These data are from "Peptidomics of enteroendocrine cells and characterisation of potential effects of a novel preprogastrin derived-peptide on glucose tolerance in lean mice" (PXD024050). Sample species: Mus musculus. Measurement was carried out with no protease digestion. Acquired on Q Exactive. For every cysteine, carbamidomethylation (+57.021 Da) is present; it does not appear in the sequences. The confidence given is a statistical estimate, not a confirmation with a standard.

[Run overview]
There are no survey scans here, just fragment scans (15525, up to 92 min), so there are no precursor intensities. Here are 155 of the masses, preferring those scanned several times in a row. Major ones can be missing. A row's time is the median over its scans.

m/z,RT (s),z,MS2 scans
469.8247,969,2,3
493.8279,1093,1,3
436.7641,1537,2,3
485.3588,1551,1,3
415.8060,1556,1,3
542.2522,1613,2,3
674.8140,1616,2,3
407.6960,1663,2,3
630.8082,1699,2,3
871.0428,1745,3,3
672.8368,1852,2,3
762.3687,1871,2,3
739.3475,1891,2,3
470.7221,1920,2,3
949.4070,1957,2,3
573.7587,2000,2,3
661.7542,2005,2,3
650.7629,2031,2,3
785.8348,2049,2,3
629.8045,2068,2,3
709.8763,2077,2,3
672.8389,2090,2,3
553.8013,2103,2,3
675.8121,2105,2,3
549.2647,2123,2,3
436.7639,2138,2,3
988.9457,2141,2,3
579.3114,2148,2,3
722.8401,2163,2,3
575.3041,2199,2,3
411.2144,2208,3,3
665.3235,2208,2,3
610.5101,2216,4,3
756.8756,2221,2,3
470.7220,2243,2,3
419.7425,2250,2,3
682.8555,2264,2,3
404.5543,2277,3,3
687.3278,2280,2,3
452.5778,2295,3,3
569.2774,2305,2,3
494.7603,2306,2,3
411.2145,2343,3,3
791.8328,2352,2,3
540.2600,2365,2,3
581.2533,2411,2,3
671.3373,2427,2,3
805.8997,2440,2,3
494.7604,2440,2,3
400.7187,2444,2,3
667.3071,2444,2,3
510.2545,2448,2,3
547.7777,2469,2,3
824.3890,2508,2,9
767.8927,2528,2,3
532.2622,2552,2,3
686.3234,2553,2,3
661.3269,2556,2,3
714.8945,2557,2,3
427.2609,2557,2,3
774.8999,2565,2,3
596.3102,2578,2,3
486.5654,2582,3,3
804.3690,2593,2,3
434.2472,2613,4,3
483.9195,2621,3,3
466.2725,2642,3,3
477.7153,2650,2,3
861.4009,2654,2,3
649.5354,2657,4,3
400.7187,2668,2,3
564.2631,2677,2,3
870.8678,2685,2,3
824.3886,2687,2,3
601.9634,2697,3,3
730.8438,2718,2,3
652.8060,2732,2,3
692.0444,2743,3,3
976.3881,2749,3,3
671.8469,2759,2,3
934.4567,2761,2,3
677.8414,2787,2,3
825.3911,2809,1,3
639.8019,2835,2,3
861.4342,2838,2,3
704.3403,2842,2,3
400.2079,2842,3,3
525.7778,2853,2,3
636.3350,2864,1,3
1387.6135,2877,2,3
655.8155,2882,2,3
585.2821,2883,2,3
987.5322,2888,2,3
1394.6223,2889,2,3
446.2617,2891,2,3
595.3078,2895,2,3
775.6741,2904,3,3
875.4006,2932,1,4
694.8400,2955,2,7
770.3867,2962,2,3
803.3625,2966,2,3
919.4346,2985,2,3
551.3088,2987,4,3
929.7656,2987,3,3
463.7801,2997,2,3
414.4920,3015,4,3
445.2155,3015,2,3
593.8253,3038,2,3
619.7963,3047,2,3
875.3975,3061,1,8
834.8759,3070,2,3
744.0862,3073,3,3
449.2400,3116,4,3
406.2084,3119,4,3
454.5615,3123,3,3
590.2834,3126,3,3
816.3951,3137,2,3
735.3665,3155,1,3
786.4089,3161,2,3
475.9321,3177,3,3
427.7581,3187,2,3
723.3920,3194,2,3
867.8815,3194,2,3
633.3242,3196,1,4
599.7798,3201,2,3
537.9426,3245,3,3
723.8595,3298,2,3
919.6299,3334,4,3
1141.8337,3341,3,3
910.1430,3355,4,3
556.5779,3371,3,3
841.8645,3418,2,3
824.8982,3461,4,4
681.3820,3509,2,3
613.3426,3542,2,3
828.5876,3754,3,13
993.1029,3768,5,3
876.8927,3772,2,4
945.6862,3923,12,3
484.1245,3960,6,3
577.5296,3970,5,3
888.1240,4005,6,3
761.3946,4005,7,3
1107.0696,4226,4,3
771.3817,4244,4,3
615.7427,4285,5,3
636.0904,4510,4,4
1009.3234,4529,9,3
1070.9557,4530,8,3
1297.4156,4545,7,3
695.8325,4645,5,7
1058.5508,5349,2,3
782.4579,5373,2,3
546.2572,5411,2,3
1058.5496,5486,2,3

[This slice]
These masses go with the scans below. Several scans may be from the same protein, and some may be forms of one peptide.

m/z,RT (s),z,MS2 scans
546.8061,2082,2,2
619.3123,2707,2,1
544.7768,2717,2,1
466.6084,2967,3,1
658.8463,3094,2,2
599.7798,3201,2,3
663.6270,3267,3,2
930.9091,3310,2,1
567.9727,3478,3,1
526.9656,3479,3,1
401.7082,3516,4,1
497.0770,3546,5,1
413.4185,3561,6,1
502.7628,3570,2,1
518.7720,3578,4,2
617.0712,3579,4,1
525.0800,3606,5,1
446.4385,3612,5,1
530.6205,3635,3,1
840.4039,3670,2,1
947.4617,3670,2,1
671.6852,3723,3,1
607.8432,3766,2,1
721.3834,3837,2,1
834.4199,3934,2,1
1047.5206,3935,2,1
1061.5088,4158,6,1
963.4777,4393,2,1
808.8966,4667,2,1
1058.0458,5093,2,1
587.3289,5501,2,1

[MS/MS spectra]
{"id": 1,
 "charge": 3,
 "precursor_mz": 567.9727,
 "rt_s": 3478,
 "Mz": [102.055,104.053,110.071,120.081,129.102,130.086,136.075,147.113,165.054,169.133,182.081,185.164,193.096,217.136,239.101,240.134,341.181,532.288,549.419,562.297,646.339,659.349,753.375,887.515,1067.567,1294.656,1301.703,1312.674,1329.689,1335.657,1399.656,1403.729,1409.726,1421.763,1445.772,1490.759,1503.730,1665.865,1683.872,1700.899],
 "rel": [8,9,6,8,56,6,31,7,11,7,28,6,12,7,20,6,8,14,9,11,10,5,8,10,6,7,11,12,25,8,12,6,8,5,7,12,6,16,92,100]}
Leading candidate: QQKAETELKELEQK (90%)
Labelled peaks: 102.055 = Imm-E; 129.102 = y1-H2O; 130.086 = y1-NH3; 147.113 = y1; 562.297 = precursor-NH3+++; 646.339 = y5; 659.349 = y11++; 887.515 = y7; 1409.726 = b12-H2O; 1445.772 = y12

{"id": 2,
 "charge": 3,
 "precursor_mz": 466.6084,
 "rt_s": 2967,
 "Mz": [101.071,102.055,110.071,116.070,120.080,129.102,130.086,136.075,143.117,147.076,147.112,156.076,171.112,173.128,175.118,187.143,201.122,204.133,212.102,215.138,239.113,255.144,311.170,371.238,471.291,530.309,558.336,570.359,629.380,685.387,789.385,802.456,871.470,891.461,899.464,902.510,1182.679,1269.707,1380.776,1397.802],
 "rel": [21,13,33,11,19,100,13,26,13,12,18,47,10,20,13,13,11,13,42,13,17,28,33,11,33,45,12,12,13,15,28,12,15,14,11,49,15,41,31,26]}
Leading candidate: KSSATVGPKAPAVGK (90%)
Labelled peaks: 129.102 = y1-H2O; 130.086 = y1-NH3; 147.112 = y1; 204.133 = y2; 471.291 = y5; 1182.679 = y13; 1269.707 = y14; 1397.802 = precursor

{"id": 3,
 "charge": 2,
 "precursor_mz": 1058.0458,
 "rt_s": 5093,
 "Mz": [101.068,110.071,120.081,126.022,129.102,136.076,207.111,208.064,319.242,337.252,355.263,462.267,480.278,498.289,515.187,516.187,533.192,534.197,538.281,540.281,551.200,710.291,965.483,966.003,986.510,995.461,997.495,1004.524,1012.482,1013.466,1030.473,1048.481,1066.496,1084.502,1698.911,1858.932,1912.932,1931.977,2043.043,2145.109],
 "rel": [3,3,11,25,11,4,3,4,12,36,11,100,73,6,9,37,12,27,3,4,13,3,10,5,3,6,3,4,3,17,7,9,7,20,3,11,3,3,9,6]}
Leading candidate: no confident match

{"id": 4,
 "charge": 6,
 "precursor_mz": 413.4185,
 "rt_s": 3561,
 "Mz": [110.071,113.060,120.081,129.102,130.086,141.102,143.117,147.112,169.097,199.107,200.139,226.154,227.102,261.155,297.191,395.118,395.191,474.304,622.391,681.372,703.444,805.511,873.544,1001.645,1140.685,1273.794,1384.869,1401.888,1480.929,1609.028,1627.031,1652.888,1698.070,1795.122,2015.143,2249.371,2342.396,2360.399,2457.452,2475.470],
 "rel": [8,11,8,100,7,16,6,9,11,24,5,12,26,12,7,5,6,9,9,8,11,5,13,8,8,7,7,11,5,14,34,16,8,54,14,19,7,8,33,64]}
Leading candidate: PEPAKSAPAPKKGSKKAVTKAQKK (99%)
Labelled peaks: 129.102 = y1-H2O; 130.086 = y1-NH3; 141.102 = int PA-CO; 147.112 = y1; 169.097 = int PA; 199.107 = a2; 200.139 = int AK; 226.154 = int PK; 227.102 = b2; 297.191 = int PAK; 395.191 = b4; 474.304 = y4; 703.444 = y6; 805.511 = y15-NH3++; 873.544 = y8; 1001.645 = y9; 1273.794 = y12; 1384.869 = y13-NH3; 1401.888 = y13; 1609.028 = y15-H2O; 1627.031 = y15; 1698.070 = y16; 1795.122 = y17; 2249.371 = y22; 2360.399 = y23-H2O; 2475.470 = precursor

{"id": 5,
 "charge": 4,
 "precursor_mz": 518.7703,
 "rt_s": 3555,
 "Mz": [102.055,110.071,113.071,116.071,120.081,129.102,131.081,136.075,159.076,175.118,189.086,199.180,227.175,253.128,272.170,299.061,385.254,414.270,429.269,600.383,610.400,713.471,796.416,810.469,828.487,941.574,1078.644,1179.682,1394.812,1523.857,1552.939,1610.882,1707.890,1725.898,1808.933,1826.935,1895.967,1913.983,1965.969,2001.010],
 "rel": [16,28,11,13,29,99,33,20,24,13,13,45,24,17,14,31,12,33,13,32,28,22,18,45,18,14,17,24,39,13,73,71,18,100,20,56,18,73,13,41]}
Leading candidate: ASSTDSESKTHLDISKLPR (99%)
Labelled peaks: 102.055 = Imm-E; 110.071 = Imm-H; 131.081 = a2; 159.076 = b2; 175.118 = y1; 189.086 = int ST; 272.170 = y2; 385.254 = y3; 600.383 = y5; 713.471 = y6; 810.469 = y7-H2O; 828.487 = y7; 941.574 = y8; 1078.644 = y9; 1179.682 = y10; 1394.812 = y12; 1523.857 = y13; 1610.882 = y14; 1707.890 = y15-H2O; 1725.898 = y15; 1808.933 = y16-H2O; 1826.935 = y16; 1895.967 = y17-H2O; 1913.983 = y17; 2001.010 = y18

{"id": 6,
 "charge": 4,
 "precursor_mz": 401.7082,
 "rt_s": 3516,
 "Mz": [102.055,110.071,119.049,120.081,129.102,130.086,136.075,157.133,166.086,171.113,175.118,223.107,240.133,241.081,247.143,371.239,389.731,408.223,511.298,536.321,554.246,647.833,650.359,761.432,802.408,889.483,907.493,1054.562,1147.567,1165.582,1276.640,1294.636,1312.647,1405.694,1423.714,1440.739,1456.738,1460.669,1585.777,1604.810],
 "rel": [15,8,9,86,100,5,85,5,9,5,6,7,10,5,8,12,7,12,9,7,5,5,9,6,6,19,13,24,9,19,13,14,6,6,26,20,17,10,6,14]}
Leading candidate: YKEEFEKNKGKGF (99%)
Labelled peaks: 102.055 = Imm-E; 120.081 = Imm-F; 136.075 = Imm-Y; 166.086 = y1; 223.107 = y2; 371.239 = int KNK; 389.731 = y7++; 408.223 = y4; 536.321 = y5; 650.359 = y6; 761.432 = y7-NH3; 802.408 = precursor++; 889.483 = y8-H2O; 907.493 = y8; 1054.562 = y9; 1294.636 = y11-H2O; 1312.647 = y11; 1423.714 = y12-NH3; 1440.739 = y12

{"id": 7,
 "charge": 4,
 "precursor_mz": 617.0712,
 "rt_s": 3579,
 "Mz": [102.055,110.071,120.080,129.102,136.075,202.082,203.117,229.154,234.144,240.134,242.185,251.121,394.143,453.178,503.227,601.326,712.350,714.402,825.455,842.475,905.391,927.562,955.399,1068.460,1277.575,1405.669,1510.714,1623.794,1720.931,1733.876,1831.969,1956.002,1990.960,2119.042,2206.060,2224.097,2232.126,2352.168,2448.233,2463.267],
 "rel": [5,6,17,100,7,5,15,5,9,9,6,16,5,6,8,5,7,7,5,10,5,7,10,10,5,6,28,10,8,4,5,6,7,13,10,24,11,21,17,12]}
Leading candidate: IKKTQDQISNIKYHEEFEKS (99%)
Labelled peaks: 102.055 = Imm-E; 110.071 = Imm-H; 120.080 = Imm-F; 136.075 = Imm-Y; 202.082 = int SN; 234.144 = y2; 242.185 = b2; 712.350 = y11++; 714.402 = b6; 825.455 = b7-NH3; 842.475 = b7; 905.391 = y7; 1068.460 = y8; 1405.669 = y11-H2O; 1510.714 = y12; 1623.794 = y13; 1733.876 = y14-H2O; 1956.002 = b16; 2206.060 = y18-H2O; 2224.097 = y18; 2232.126 = b18; 2352.168 = y19

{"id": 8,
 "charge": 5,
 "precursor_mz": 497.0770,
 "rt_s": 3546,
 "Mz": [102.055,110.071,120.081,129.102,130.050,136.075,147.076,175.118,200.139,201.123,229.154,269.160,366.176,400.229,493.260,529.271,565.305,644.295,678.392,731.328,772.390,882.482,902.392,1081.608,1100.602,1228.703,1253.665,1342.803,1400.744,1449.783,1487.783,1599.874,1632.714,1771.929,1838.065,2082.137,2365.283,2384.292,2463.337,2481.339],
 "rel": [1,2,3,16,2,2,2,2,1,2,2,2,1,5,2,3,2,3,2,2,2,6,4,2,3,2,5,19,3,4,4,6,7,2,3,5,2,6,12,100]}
Leading candidate: PKRKAEGDAKGDKTKVKDEPQR (99%)
Labelled peaks: 102.055 = Imm-E; 175.118 = y1; 400.229 = y3; 529.271 = y4; 644.295 = y5; 772.390 = y6; 882.482 = b8; 1081.608 = b10; 1100.602 = y9; 1228.703 = y10; 1253.665 = b12; 1400.744 = y12; 1599.874 = y14; 1771.929 = y16; 1838.065 = b17; 2082.137 = b19; 2384.292 = y21; 2481.339 = precursor

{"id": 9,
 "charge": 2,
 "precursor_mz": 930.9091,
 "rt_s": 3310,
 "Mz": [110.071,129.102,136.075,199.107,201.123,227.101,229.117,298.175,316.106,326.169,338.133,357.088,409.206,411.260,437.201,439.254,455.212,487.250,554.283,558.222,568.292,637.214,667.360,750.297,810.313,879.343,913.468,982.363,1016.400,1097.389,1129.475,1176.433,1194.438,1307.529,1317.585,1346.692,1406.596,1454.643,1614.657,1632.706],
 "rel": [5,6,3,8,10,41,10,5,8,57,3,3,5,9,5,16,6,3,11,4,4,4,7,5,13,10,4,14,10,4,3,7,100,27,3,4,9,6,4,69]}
Leading candidate: VEPEVLPDGDHDLEHC (99%)
Labelled peaks: 110.071 = Imm-H; 199.107 = int EP-CO; 201.123 = a2; 227.101 = int EP; 229.117 = b2; 298.175 = a3; 316.106 = y2; 326.169 = b3; 437.201 = b4-H2O; 439.254 = int PEVL; 455.212 = b4; 554.283 = b5; 637.214 = int PDGDHD; 667.360 = b6; 810.313 = y6; 982.363 = y8; 1097.389 = y9; 1176.433 = y10-H2O; 1194.438 = y10; 1307.529 = y11; 1406.596 = y12

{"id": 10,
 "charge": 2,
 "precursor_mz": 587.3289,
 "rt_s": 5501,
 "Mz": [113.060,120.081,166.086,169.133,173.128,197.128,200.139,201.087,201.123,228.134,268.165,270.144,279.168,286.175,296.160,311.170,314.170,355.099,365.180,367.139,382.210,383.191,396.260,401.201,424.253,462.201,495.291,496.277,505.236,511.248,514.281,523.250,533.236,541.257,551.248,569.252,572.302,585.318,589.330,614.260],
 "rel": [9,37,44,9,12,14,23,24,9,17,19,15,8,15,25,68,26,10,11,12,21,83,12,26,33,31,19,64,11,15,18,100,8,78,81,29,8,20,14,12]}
Leading candidate: [Acetyl]-ASLSLAPVNIF (99%)
Labelled peaks: 120.081 = Imm-F; 166.086 = y1; 201.087 = b2; 268.165 = int APV; 279.168 = y2; 286.175 = a3; 296.160 = b3-H2O; 311.170 = int PVN; 314.170 = b3; 383.191 = b4-H2O; 401.201 = b4; 424.253 = int PVNI; 496.277 = b5-H2O; 514.281 = b5; 572.302 = y5-NH3; 585.318 = b6; 589.330 = y5

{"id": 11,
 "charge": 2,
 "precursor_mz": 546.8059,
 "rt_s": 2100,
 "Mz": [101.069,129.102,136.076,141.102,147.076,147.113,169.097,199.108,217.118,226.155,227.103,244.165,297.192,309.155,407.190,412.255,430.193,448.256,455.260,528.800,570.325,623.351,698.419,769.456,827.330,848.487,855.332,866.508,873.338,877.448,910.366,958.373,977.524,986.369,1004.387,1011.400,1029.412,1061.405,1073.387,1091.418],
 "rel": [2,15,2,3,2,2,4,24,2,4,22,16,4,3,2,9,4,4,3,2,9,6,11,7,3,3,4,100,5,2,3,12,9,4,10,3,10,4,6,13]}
Against scan 4, this peptide measures about 1382.87 Da lighter. The peaks in common include scan 4's b2 and y1. Shifted by that mass: that scan's y15 to 244.165 (y2 here), y17 to 412.255 (y4 here), y22 to 866.508 (y9 here).
Leading candidate: PEPAKSAPAPK (99%)
Labelled peaks: 129.102 = y1-H2O; 141.102 = int PA-CO; 147.113 = y1; 169.097 = int PA; 199.108 = a2; 226.155 = y2-H2O; 227.103 = b2; 244.165 = y2; 297.192 = y3-H2O; 412.255 = y4; 455.260 = int PAKSA; 570.325 = y6; 698.419 = y7; 769.456 = y8; 866.508 = y9

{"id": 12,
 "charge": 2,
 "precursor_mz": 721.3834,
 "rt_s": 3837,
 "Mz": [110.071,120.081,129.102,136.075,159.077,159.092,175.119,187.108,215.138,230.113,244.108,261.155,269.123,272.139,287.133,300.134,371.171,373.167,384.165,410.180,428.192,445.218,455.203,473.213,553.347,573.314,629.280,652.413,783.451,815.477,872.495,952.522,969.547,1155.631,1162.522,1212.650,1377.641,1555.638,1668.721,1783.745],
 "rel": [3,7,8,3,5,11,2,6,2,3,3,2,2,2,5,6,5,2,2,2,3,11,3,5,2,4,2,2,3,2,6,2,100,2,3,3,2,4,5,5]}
Leading candidate: SAAGWPGYVRPLPA (99%)
Labelled peaks: 136.075 = Imm-Y; 159.077 = b2; 159.092 = Imm-W; 187.108 = y2; 230.113 = b3; 244.108 = int GW; 269.123 = b4-H2O; 287.133 = b4; 445.218 = a5; 455.203 = b5-H2O; 473.213 = b5; 553.347 = y5; 573.314 = int PGYVR; 652.413 = y6; 815.477 = y7; 872.495 = y8; 952.522 = y9-NH3; 969.547 = y9; 1155.631 = y10; 1212.650 = y11

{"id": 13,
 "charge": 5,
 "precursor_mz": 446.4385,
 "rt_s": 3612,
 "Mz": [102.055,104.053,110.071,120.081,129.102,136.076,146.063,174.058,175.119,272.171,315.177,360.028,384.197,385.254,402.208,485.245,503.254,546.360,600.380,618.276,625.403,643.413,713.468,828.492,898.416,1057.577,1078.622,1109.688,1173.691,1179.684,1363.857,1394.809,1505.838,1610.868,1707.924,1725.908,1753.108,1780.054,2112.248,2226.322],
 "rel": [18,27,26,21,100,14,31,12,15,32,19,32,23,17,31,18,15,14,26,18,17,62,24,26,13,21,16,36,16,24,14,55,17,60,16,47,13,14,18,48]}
Relative to scan 5, this peptide measures about 156.10 Da heavier. Recurring here: scan 5's y5, y6, y7, y9, y10, y12, y14 and y15. Moved by the same mass: scan 5's b2 to 315.177 (b3 here).
Leading candidate: RASSTDSESKTHLDISKLPR (99%)
Labelled peaks: 102.055 = Imm-E; 110.071 = Imm-H; 175.119 = y1; 272.171 = y2; 315.177 = b3; 384.197 = b4-H2O; 385.254 = y3; 402.208 = b4; 485.245 = b5-H2O; 503.254 = b5; 600.380 = y5; 618.276 = b6; 713.468 = y6; 828.492 = y7; 1078.622 = y9; 1179.684 = y10; 1394.809 = y12; 1505.838 = y13-H2O; 1610.868 = y14; 1725.908 = y15

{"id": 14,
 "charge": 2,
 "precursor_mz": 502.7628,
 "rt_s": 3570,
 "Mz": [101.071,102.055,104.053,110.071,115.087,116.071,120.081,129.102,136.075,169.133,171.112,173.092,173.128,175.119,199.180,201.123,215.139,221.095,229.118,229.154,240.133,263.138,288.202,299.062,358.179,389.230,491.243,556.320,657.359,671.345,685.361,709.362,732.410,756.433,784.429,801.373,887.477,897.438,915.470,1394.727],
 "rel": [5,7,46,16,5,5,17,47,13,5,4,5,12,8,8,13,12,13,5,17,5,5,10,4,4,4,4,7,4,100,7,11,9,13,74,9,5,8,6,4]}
Leading candidate: none found

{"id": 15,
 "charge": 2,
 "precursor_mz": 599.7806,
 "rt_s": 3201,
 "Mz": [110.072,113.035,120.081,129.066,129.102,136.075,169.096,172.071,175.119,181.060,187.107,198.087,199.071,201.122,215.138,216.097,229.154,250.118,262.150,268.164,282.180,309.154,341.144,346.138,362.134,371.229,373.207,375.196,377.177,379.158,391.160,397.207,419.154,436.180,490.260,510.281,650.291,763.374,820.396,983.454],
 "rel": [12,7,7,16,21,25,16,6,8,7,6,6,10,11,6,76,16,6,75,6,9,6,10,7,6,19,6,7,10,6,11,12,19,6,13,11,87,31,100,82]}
Leading candidate: TNYGICLDSR (99%)
Labelled peaks: 136.075 = Imm-Y; 175.119 = y1; 198.087 = b2-H2O; 199.071 = b2-NH3; 216.097 = b2; 262.150 = y2; 362.134 = b3-NH3; 377.177 = y3; 379.158 = b3; 419.154 = b4-NH3; 436.180 = b4; 490.260 = y4; 650.291 = y5; 763.374 = y6; 820.396 = y7; 983.454 = y8

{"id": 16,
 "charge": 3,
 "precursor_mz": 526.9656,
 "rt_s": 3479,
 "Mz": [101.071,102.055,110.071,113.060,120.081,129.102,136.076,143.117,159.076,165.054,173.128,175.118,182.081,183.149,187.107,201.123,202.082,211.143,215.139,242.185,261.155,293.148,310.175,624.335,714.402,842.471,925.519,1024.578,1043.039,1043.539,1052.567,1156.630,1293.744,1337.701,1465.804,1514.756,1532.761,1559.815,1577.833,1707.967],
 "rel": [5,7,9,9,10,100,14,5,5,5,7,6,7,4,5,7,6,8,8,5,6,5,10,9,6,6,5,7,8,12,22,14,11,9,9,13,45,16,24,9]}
Compared with scan 7, this peptide measures about 886.38 Da lighter. The peaks in common include scan 7's b2 and b7. Shifted by that mass: scan 7's y8 to 182.081 (y1 here), y12 to 624.335 (y5 here), y18 to 1337.701 (y11 here), y19 to 1465.804 (y12 here).
Leading candidate: IKKTQDQISNIKY (99%)
Labelled peaks: 101.071 = Imm-Q; 136.076 = Imm-Y; 182.081 = y1; 242.185 = b2; 293.148 = y2-NH3; 310.175 = y2; 624.335 = y5; 842.471 = b7; 1024.578 = b9-H2O; 1156.630 = b10; 1337.701 = y11; 1465.804 = y12

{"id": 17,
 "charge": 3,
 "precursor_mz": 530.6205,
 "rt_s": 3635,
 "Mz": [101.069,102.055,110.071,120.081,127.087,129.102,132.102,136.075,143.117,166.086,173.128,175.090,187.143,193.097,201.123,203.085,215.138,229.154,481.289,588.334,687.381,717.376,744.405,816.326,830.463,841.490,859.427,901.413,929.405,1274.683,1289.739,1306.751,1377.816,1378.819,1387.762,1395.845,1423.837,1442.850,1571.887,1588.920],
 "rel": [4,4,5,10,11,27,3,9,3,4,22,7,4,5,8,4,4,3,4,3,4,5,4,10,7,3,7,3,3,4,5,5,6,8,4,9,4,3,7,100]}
Leading candidate: AMITETIIETDKPK (90%)
Labelled peaks: 102.055 = Imm-E; 129.102 = y1-H2O; 175.090 = a2; 203.085 = b2; 588.334 = y5; 717.376 = y6; 830.463 = y7; 1274.683 = y11; 1387.762 = y12

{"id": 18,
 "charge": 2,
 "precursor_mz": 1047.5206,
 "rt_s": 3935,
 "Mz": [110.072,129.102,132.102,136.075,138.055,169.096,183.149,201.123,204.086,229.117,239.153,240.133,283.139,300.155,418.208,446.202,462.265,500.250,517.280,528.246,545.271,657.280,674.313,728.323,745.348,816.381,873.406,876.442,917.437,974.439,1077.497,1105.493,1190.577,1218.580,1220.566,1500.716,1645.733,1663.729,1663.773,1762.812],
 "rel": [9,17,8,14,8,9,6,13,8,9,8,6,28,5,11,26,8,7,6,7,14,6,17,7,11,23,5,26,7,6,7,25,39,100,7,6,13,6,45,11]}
Leading candidate: GTVERTGDTGMLPANYVEAI (90%)
Labelled peaks: 132.102 = y1; 136.075 = Imm-Y; 169.096 = int PA; 201.123 = int TV; 229.117 = int VE; 240.133 = b3-H2O; 283.139 = int PAN; 300.155 = int VEA; 446.202 = int PANY; 545.271 = int PANYV; 674.313 = int PANYVE; 816.381 = b8; 873.406 = b17-NH3++; 876.442 = y8; 917.437 = b9; 974.439 = b10; 1077.497 = a11; 1105.493 = b11; 1190.577 = a12; 1218.580 = b12; 1500.716 = b15; 1645.733 = b16-H2O; 1663.773 = b16; 1762.812 = b17

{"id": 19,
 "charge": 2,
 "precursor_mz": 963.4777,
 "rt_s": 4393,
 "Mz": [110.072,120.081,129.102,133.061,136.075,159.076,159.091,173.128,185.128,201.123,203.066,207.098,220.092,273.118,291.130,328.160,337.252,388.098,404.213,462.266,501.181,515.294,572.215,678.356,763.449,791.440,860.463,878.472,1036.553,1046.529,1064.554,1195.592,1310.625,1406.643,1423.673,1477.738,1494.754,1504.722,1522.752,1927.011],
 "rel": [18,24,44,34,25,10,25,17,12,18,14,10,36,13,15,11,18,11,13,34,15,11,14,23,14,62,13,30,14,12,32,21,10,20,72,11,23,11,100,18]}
Leading candidate: TRVSAYISWMNNVIASN (99%)
Labelled peaks: 133.061 = y1; 136.075 = Imm-Y; 159.076 = int SA; 159.091 = Imm-W; 173.128 = int IS-CO; 185.128 = int IA; 201.123 = int IS; 203.066 = y2-NH3; 220.092 = y2; 273.118 = y3-H2O; 291.130 = y3; 328.160 = int NNV; 404.213 = y4; 515.294 = b5; 678.356 = b6; 763.449 = a7; 791.440 = b7; 860.463 = b8-H2O; 878.472 = b8; 1036.553 = a9; 1064.554 = b9; 1195.592 = b10; 1406.643 = b12-NH3; 1423.673 = b12; 1494.754 = a13; 1504.722 = b13-H2O; 1522.752 = b13

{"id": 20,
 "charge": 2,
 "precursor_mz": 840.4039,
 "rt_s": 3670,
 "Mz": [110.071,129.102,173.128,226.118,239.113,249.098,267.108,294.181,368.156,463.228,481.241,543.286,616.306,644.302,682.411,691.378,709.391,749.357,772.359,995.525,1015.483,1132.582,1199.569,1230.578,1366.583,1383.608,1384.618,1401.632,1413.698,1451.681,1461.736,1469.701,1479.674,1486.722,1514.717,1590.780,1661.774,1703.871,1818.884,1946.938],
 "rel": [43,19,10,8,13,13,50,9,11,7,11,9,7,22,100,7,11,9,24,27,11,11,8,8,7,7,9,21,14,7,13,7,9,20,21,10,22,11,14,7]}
Leading candidate: HETLYQKDSQGNLF (99%)
Labelled peaks: 110.071 = Imm-H; 239.113 = a2; 249.098 = b2-H2O; 267.108 = b2; 368.156 = b3; 463.228 = b4-H2O; 481.241 = b4; 616.306 = a5; 644.302 = b5; 749.357 = b13-NH3++; 772.359 = b6; 1015.483 = b8; 1199.569 = y10; 1230.578 = b10; 1383.608 = b12-H2O; 1384.618 = b12-NH3; 1401.632 = b12; 1413.698 = y12; 1486.722 = a13; 1514.717 = b13

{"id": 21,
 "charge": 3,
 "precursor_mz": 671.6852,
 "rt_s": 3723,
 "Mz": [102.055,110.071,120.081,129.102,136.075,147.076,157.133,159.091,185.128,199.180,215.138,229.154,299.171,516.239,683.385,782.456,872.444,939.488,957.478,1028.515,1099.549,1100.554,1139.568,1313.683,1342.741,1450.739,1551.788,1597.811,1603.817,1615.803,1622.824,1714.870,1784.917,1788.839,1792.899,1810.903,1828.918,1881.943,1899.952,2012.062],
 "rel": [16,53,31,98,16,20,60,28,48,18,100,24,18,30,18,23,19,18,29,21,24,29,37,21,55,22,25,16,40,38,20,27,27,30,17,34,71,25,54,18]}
Leading candidate: IANVERVPFDAATLHTSTA (90%)
Labelled peaks: 102.055 = Imm-E; 110.071 = Imm-H; 120.081 = Imm-F; 157.133 = a2; 185.128 = b2; 215.138 = int TL; 299.171 = b3; 516.239 = y5; 683.385 = b6; 782.456 = b7; 872.444 = y9; 1615.803 = y15; 1714.870 = y16; 1810.903 = y17-H2O; 1828.918 = y17; 1881.943 = y18-H2O; 1899.952 = y18

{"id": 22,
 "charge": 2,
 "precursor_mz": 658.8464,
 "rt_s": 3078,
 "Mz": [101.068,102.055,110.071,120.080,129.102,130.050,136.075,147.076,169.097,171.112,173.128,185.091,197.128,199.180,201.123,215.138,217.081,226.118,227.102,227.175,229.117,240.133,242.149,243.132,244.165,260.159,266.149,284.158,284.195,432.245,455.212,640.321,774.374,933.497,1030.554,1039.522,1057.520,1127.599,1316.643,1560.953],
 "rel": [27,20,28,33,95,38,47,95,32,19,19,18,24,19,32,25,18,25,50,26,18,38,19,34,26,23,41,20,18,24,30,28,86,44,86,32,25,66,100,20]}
Leading candidate: GGYKEPAAPVSIQ (90%)
Labelled peaks: 102.055 = Imm-E; 130.050 = y1-NH3; 136.075 = Imm-Y; 147.076 = y1; 240.133 = int PAA; 242.149 = y2-H2O; 243.132 = y2-NH3; 260.159 = y2; 266.149 = int PVS-H2O; 284.158 = int PVS; 774.374 = b8; 1039.522 = b11-H2O; 1057.520 = b11

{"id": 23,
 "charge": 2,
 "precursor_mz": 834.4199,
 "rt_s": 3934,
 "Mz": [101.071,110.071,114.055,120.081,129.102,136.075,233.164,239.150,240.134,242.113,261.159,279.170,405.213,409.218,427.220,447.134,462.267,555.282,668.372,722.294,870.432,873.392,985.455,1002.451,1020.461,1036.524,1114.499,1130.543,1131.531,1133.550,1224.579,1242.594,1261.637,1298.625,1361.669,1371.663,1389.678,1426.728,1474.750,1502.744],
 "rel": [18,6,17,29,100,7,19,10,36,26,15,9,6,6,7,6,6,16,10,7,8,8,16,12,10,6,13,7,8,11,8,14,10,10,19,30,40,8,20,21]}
Leading candidate: [Acetyl]-AQKGQLSDDEKFLF (99%)
Labelled peaks: 101.071 = Imm-Q; 114.055 = b1; 120.081 = Imm-F; 242.113 = b2; 261.159 = y2-H2O; 279.170 = y2; 405.213 = int EKF; 409.218 = b4-H2O; 447.134 = int SDDE; 555.282 = b5; 668.372 = b6; 870.432 = b8; 985.455 = b9; 1114.499 = b10; 1224.579 = b11-H2O; 1242.594 = b11; 1298.625 = y11; 1371.663 = b12-H2O; 1426.728 = y12; 1474.750 = a13; 1502.744 = b13

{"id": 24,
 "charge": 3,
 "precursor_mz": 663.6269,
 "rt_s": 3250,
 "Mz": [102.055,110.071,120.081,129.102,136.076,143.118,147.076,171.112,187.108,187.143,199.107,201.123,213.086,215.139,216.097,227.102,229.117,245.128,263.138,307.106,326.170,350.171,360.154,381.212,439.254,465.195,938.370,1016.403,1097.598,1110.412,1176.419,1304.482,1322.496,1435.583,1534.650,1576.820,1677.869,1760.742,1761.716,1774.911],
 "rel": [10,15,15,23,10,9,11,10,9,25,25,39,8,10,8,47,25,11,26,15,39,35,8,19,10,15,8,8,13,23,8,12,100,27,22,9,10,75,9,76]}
Relative to scan 9, the neutral mass is about 128.06 Da heavier. Recurring here: that scan's b2 and b3. Shifted by that mass: scan 9's y6 to 938.370 (y7 here), y8 to 1110.412 (y9 here), y10 to 1322.496 (y11 here), y11 to 1435.583 (y12 here), y12 to 1534.650 (y13 here).
Leading candidate: VEPEVLPDGDHDLEHCQ (99%)
Labelled peaks: 102.055 = Imm-E; 110.071 = Imm-H; 147.076 = y1; 199.107 = int EP-CO; 201.123 = a2; 213.086 = int PD; 227.102 = int EP; 229.117 = b2; 307.106 = y2; 326.170 = b3; 439.254 = int PEVL; 938.370 = y7; 1110.412 = y9; 1304.482 = y11-H2O; 1322.496 = y11; 1435.583 = y12; 1534.650 = y13; 1760.742 = y15

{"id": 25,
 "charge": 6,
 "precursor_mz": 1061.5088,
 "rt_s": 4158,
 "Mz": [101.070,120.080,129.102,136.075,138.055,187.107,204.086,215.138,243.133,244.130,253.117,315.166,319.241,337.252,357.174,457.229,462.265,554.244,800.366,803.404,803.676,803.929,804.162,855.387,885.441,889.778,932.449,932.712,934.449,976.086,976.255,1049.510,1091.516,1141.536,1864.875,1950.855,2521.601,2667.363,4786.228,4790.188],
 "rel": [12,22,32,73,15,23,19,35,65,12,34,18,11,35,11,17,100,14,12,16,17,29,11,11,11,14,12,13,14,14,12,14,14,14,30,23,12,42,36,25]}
Leading candidate: none found

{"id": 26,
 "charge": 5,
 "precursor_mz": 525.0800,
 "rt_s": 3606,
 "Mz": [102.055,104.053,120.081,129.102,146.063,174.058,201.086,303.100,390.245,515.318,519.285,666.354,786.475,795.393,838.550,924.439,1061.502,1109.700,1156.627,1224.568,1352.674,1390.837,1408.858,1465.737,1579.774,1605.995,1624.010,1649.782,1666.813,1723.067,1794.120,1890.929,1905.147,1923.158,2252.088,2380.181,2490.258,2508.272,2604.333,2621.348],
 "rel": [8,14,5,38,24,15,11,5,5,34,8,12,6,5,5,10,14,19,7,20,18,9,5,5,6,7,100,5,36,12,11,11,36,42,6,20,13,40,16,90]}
Against scan 7, this peptide measures about 156.11 Da heavier. Moved by the same mass: scan 7's y2 to 390.245 (y3 here), y7 to 1061.502 (y8 here), y8 to 1224.568 (y9 here), y12 to 1666.813 (y13 here), y18 to 2380.181 (y19 here).
Leading candidate: IKKTQDQISNIKYHEEFEKSR (99%)
Labelled peaks: 102.055 = Imm-E; 120.081 = Imm-F; 390.245 = y3; 519.285 = y4; 666.354 = y5; 795.393 = y6; 924.439 = y7; 1061.502 = y8; 1156.627 = b10; 1224.568 = y9; 1465.737 = y11; 1579.774 = y12; 1649.782 = y13-NH3; 1666.813 = y13; 1890.929 = y15-NH3; 2252.088 = y18; 2380.181 = y19; 2490.258 = y20-H2O; 2508.272 = y20; 2621.348 = precursor

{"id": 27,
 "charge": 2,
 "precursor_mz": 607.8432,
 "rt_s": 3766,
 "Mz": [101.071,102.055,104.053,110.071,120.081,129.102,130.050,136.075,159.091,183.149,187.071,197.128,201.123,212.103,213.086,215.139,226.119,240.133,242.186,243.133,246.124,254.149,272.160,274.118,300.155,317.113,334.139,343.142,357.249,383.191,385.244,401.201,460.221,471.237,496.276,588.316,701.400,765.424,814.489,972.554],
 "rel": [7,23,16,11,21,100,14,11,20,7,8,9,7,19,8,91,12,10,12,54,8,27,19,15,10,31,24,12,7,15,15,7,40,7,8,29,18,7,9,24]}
Leading candidate: LEGTLLKPNMV (99%)
Labelled peaks: 102.055 = Imm-E; 104.053 = Imm-M; 187.071 = int EG; 212.103 = int PN; 215.139 = a2; 242.186 = int LK; 243.133 = b2; 272.160 = a3; 300.155 = b3; 343.142 = int PNM; 383.191 = b4-H2O; 385.244 = int GTLL; 401.201 = b4; 460.221 = y4; 471.237 = int KPNM; 496.276 = b5-H2O; 588.316 = y5; 701.400 = y6; 814.489 = y7; 972.554 = y9

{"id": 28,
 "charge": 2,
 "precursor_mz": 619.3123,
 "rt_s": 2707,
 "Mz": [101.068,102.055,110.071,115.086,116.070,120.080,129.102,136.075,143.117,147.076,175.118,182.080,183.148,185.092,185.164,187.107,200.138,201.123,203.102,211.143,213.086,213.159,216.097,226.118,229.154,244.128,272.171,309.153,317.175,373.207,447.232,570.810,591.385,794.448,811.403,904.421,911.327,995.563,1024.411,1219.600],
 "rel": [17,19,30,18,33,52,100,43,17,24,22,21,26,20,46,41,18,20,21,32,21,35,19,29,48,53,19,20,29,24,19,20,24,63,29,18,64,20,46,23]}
Leading candidate: no reliable match

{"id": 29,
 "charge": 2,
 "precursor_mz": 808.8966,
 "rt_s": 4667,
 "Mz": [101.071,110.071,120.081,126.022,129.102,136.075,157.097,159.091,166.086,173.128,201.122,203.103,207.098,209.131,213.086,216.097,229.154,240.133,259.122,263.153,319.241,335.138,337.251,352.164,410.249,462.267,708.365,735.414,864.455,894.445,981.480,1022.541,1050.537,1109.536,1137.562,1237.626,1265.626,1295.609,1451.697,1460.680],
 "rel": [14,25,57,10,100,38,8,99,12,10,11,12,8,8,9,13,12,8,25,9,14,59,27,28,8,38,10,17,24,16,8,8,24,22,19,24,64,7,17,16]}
Leading candidate: GVPRLPDEWSQWF (99%)
Labelled peaks: 101.071 = Imm-Q; 120.081 = Imm-F; 129.102 = a2; 157.097 = b2; 159.091 = Imm-W; 166.086 = y1; 213.086 = int PD; 216.097 = int SQ; 352.164 = y2; 410.249 = b4; 708.365 = int PRLPDE; 735.414 = b7; 864.455 = b8; 1022.541 = a9; 1050.537 = b9; 1137.562 = b10; 1237.626 = a11; 1265.626 = b11; 1451.697 = b12; 1460.680 = y11

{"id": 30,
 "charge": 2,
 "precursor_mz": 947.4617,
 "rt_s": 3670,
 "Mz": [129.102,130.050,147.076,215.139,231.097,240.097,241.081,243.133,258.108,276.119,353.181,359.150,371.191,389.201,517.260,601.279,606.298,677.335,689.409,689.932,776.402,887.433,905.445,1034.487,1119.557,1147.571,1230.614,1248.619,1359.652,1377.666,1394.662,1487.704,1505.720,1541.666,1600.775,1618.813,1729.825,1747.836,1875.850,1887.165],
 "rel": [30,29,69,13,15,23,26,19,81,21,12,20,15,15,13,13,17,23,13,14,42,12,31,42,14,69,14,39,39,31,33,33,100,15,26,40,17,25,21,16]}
Leading candidate: [Gln->pyro-Glu]-QKHTQAVEELTEQLEQ (99%)
Labelled peaks: 130.050 = y1-NH3; 147.076 = y1; 215.139 = int LT; 231.097 = int TE; 243.133 = int EL; 258.108 = y2-H2O; 276.119 = y2; 371.191 = y3-H2O; 389.201 = y3; 517.260 = y4; 606.298 = b5; 677.335 = b6; 776.402 = b7; 887.433 = b8-H2O; 905.445 = b8; 1034.487 = b9; 1147.571 = b10; 1230.614 = b11-H2O; 1248.619 = b11; 1359.652 = b12-H2O; 1377.666 = b12; 1487.704 = b13-H2O; 1505.720 = b13; 1618.813 = b14; 1729.825 = b15-H2O; 1747.836 = b15

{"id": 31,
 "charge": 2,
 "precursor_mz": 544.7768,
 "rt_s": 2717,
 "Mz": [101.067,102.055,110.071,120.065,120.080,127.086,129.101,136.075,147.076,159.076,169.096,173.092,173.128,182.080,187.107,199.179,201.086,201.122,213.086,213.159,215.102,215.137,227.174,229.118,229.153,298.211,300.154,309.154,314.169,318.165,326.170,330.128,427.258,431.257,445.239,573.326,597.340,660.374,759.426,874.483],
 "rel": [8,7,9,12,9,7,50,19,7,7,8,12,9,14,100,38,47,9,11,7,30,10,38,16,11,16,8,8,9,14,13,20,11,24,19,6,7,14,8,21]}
Leading candidate: no confident match

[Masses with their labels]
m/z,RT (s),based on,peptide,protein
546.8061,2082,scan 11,PEPAKSAPAPK,H2bc4 (or a close relative)
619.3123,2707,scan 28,no label,-
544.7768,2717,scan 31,no label,-
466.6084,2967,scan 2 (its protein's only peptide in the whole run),KSSATVGPKAPAVGK,H2ax (rests on one peptide)
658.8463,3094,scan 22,GGYKEPAAPVSIQ,Lasp1
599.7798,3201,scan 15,TNYGICLDSR,Clps
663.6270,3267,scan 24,VEPEVLPDGDHDLEHCQ,Aldob
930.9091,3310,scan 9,VEPEVLPDGDHDLEHC,Aldob
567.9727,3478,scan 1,QQKAETELKELEQK,Myh11
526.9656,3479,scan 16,IKKTQDQISNIKY,Lasp1
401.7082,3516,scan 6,YKEEFEKNKGKGF,Lasp1
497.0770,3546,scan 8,PKRKAEGDAKGDKTKVKDEPQR,Hmgn2
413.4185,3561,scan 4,PEPAKSAPAPKKGSKKAVTKAQKK,H2bc4 (or a close relative)
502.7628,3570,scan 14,no label,-
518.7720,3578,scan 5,ASSTDSESKTHLDISKLPR,Ppp1r14d
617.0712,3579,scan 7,IKKTQDQISNIKYHEEFEKS,Lasp1
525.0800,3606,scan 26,IKKTQDQISNIKYHEEFEKSR,Lasp1
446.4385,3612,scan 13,RASSTDSESKTHLDISKLPR,Ppp1r14d
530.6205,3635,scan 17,AMITETIIETDKPK,Arcn1
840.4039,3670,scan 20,HETLYQKDSQGNLF,Aldob
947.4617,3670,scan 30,[Gln->pyro-Glu]-QKHTQAVEELTEQLEQ,Myh11
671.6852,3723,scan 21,IANVERVPFDAATLHTSTA,Gsn
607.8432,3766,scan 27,LEGTLLKPNMV,Aldob (or a close relative)
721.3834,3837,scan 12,SAAGWPGYVRPLPA,Hspb1
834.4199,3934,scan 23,[Acetyl]-AQKGQLSDDEKFLF,Myh11
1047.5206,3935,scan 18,GTVERTGDTGMLPANYVEAI,Lasp1
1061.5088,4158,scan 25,no label,-
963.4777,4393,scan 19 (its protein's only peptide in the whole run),TRVSAYISWMNNVIASN,Cela1 (rests on one peptide)
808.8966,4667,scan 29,GVPRLPDEWSQWF,Hspb1
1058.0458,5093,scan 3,no label,-
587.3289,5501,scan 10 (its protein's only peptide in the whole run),[Acetyl]-ASLSLAPVNIF,Cct2 (rests on one peptide)

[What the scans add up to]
- Scans 1, 23 and 30: 3 peptides of Myosin-11 (Myh11, O08638). These scans cover residues 2-15, 868-881 and 1199-1214 of its 1972 residues.
- Scans 4 and 11: 2 peptides of Histone H2B type 1-C/E/G (H2bc4, Q6ZWY9). These scans cover residues 2-25 of its 126 residues. Each could also come from a close relative.
- Scans 5 and 13: 2 peptides of Protein phosphatase 1 regulatory subunit 14D (Ppp1r14d, Q7TT52). These scans cover residues 32-51 of its 146 residues.
- Scans 6, 7, 16, 18, 22 and 26: 6 peptides of LIM and SH3 domain protein 1 (Lasp1, Q61792). These scans cover residues 86-98, 110-130, 186-198 and 244-263 of its 263 residues.
- Scans 9, 20, 24 and 27: 4 peptides of Fructose-bisphosphate aldolase B (Aldob, Q91Y97). These scans cover residues 81-94, 187-203 and 224-234 of its 364 residues. 1 of the peptides could also come from a close relative.
- Scans 12 and 29: 2 peptides of Heat shock protein beta-1 (Hspb1, P14602). These scans cover residues 35-61 of its 209 residues.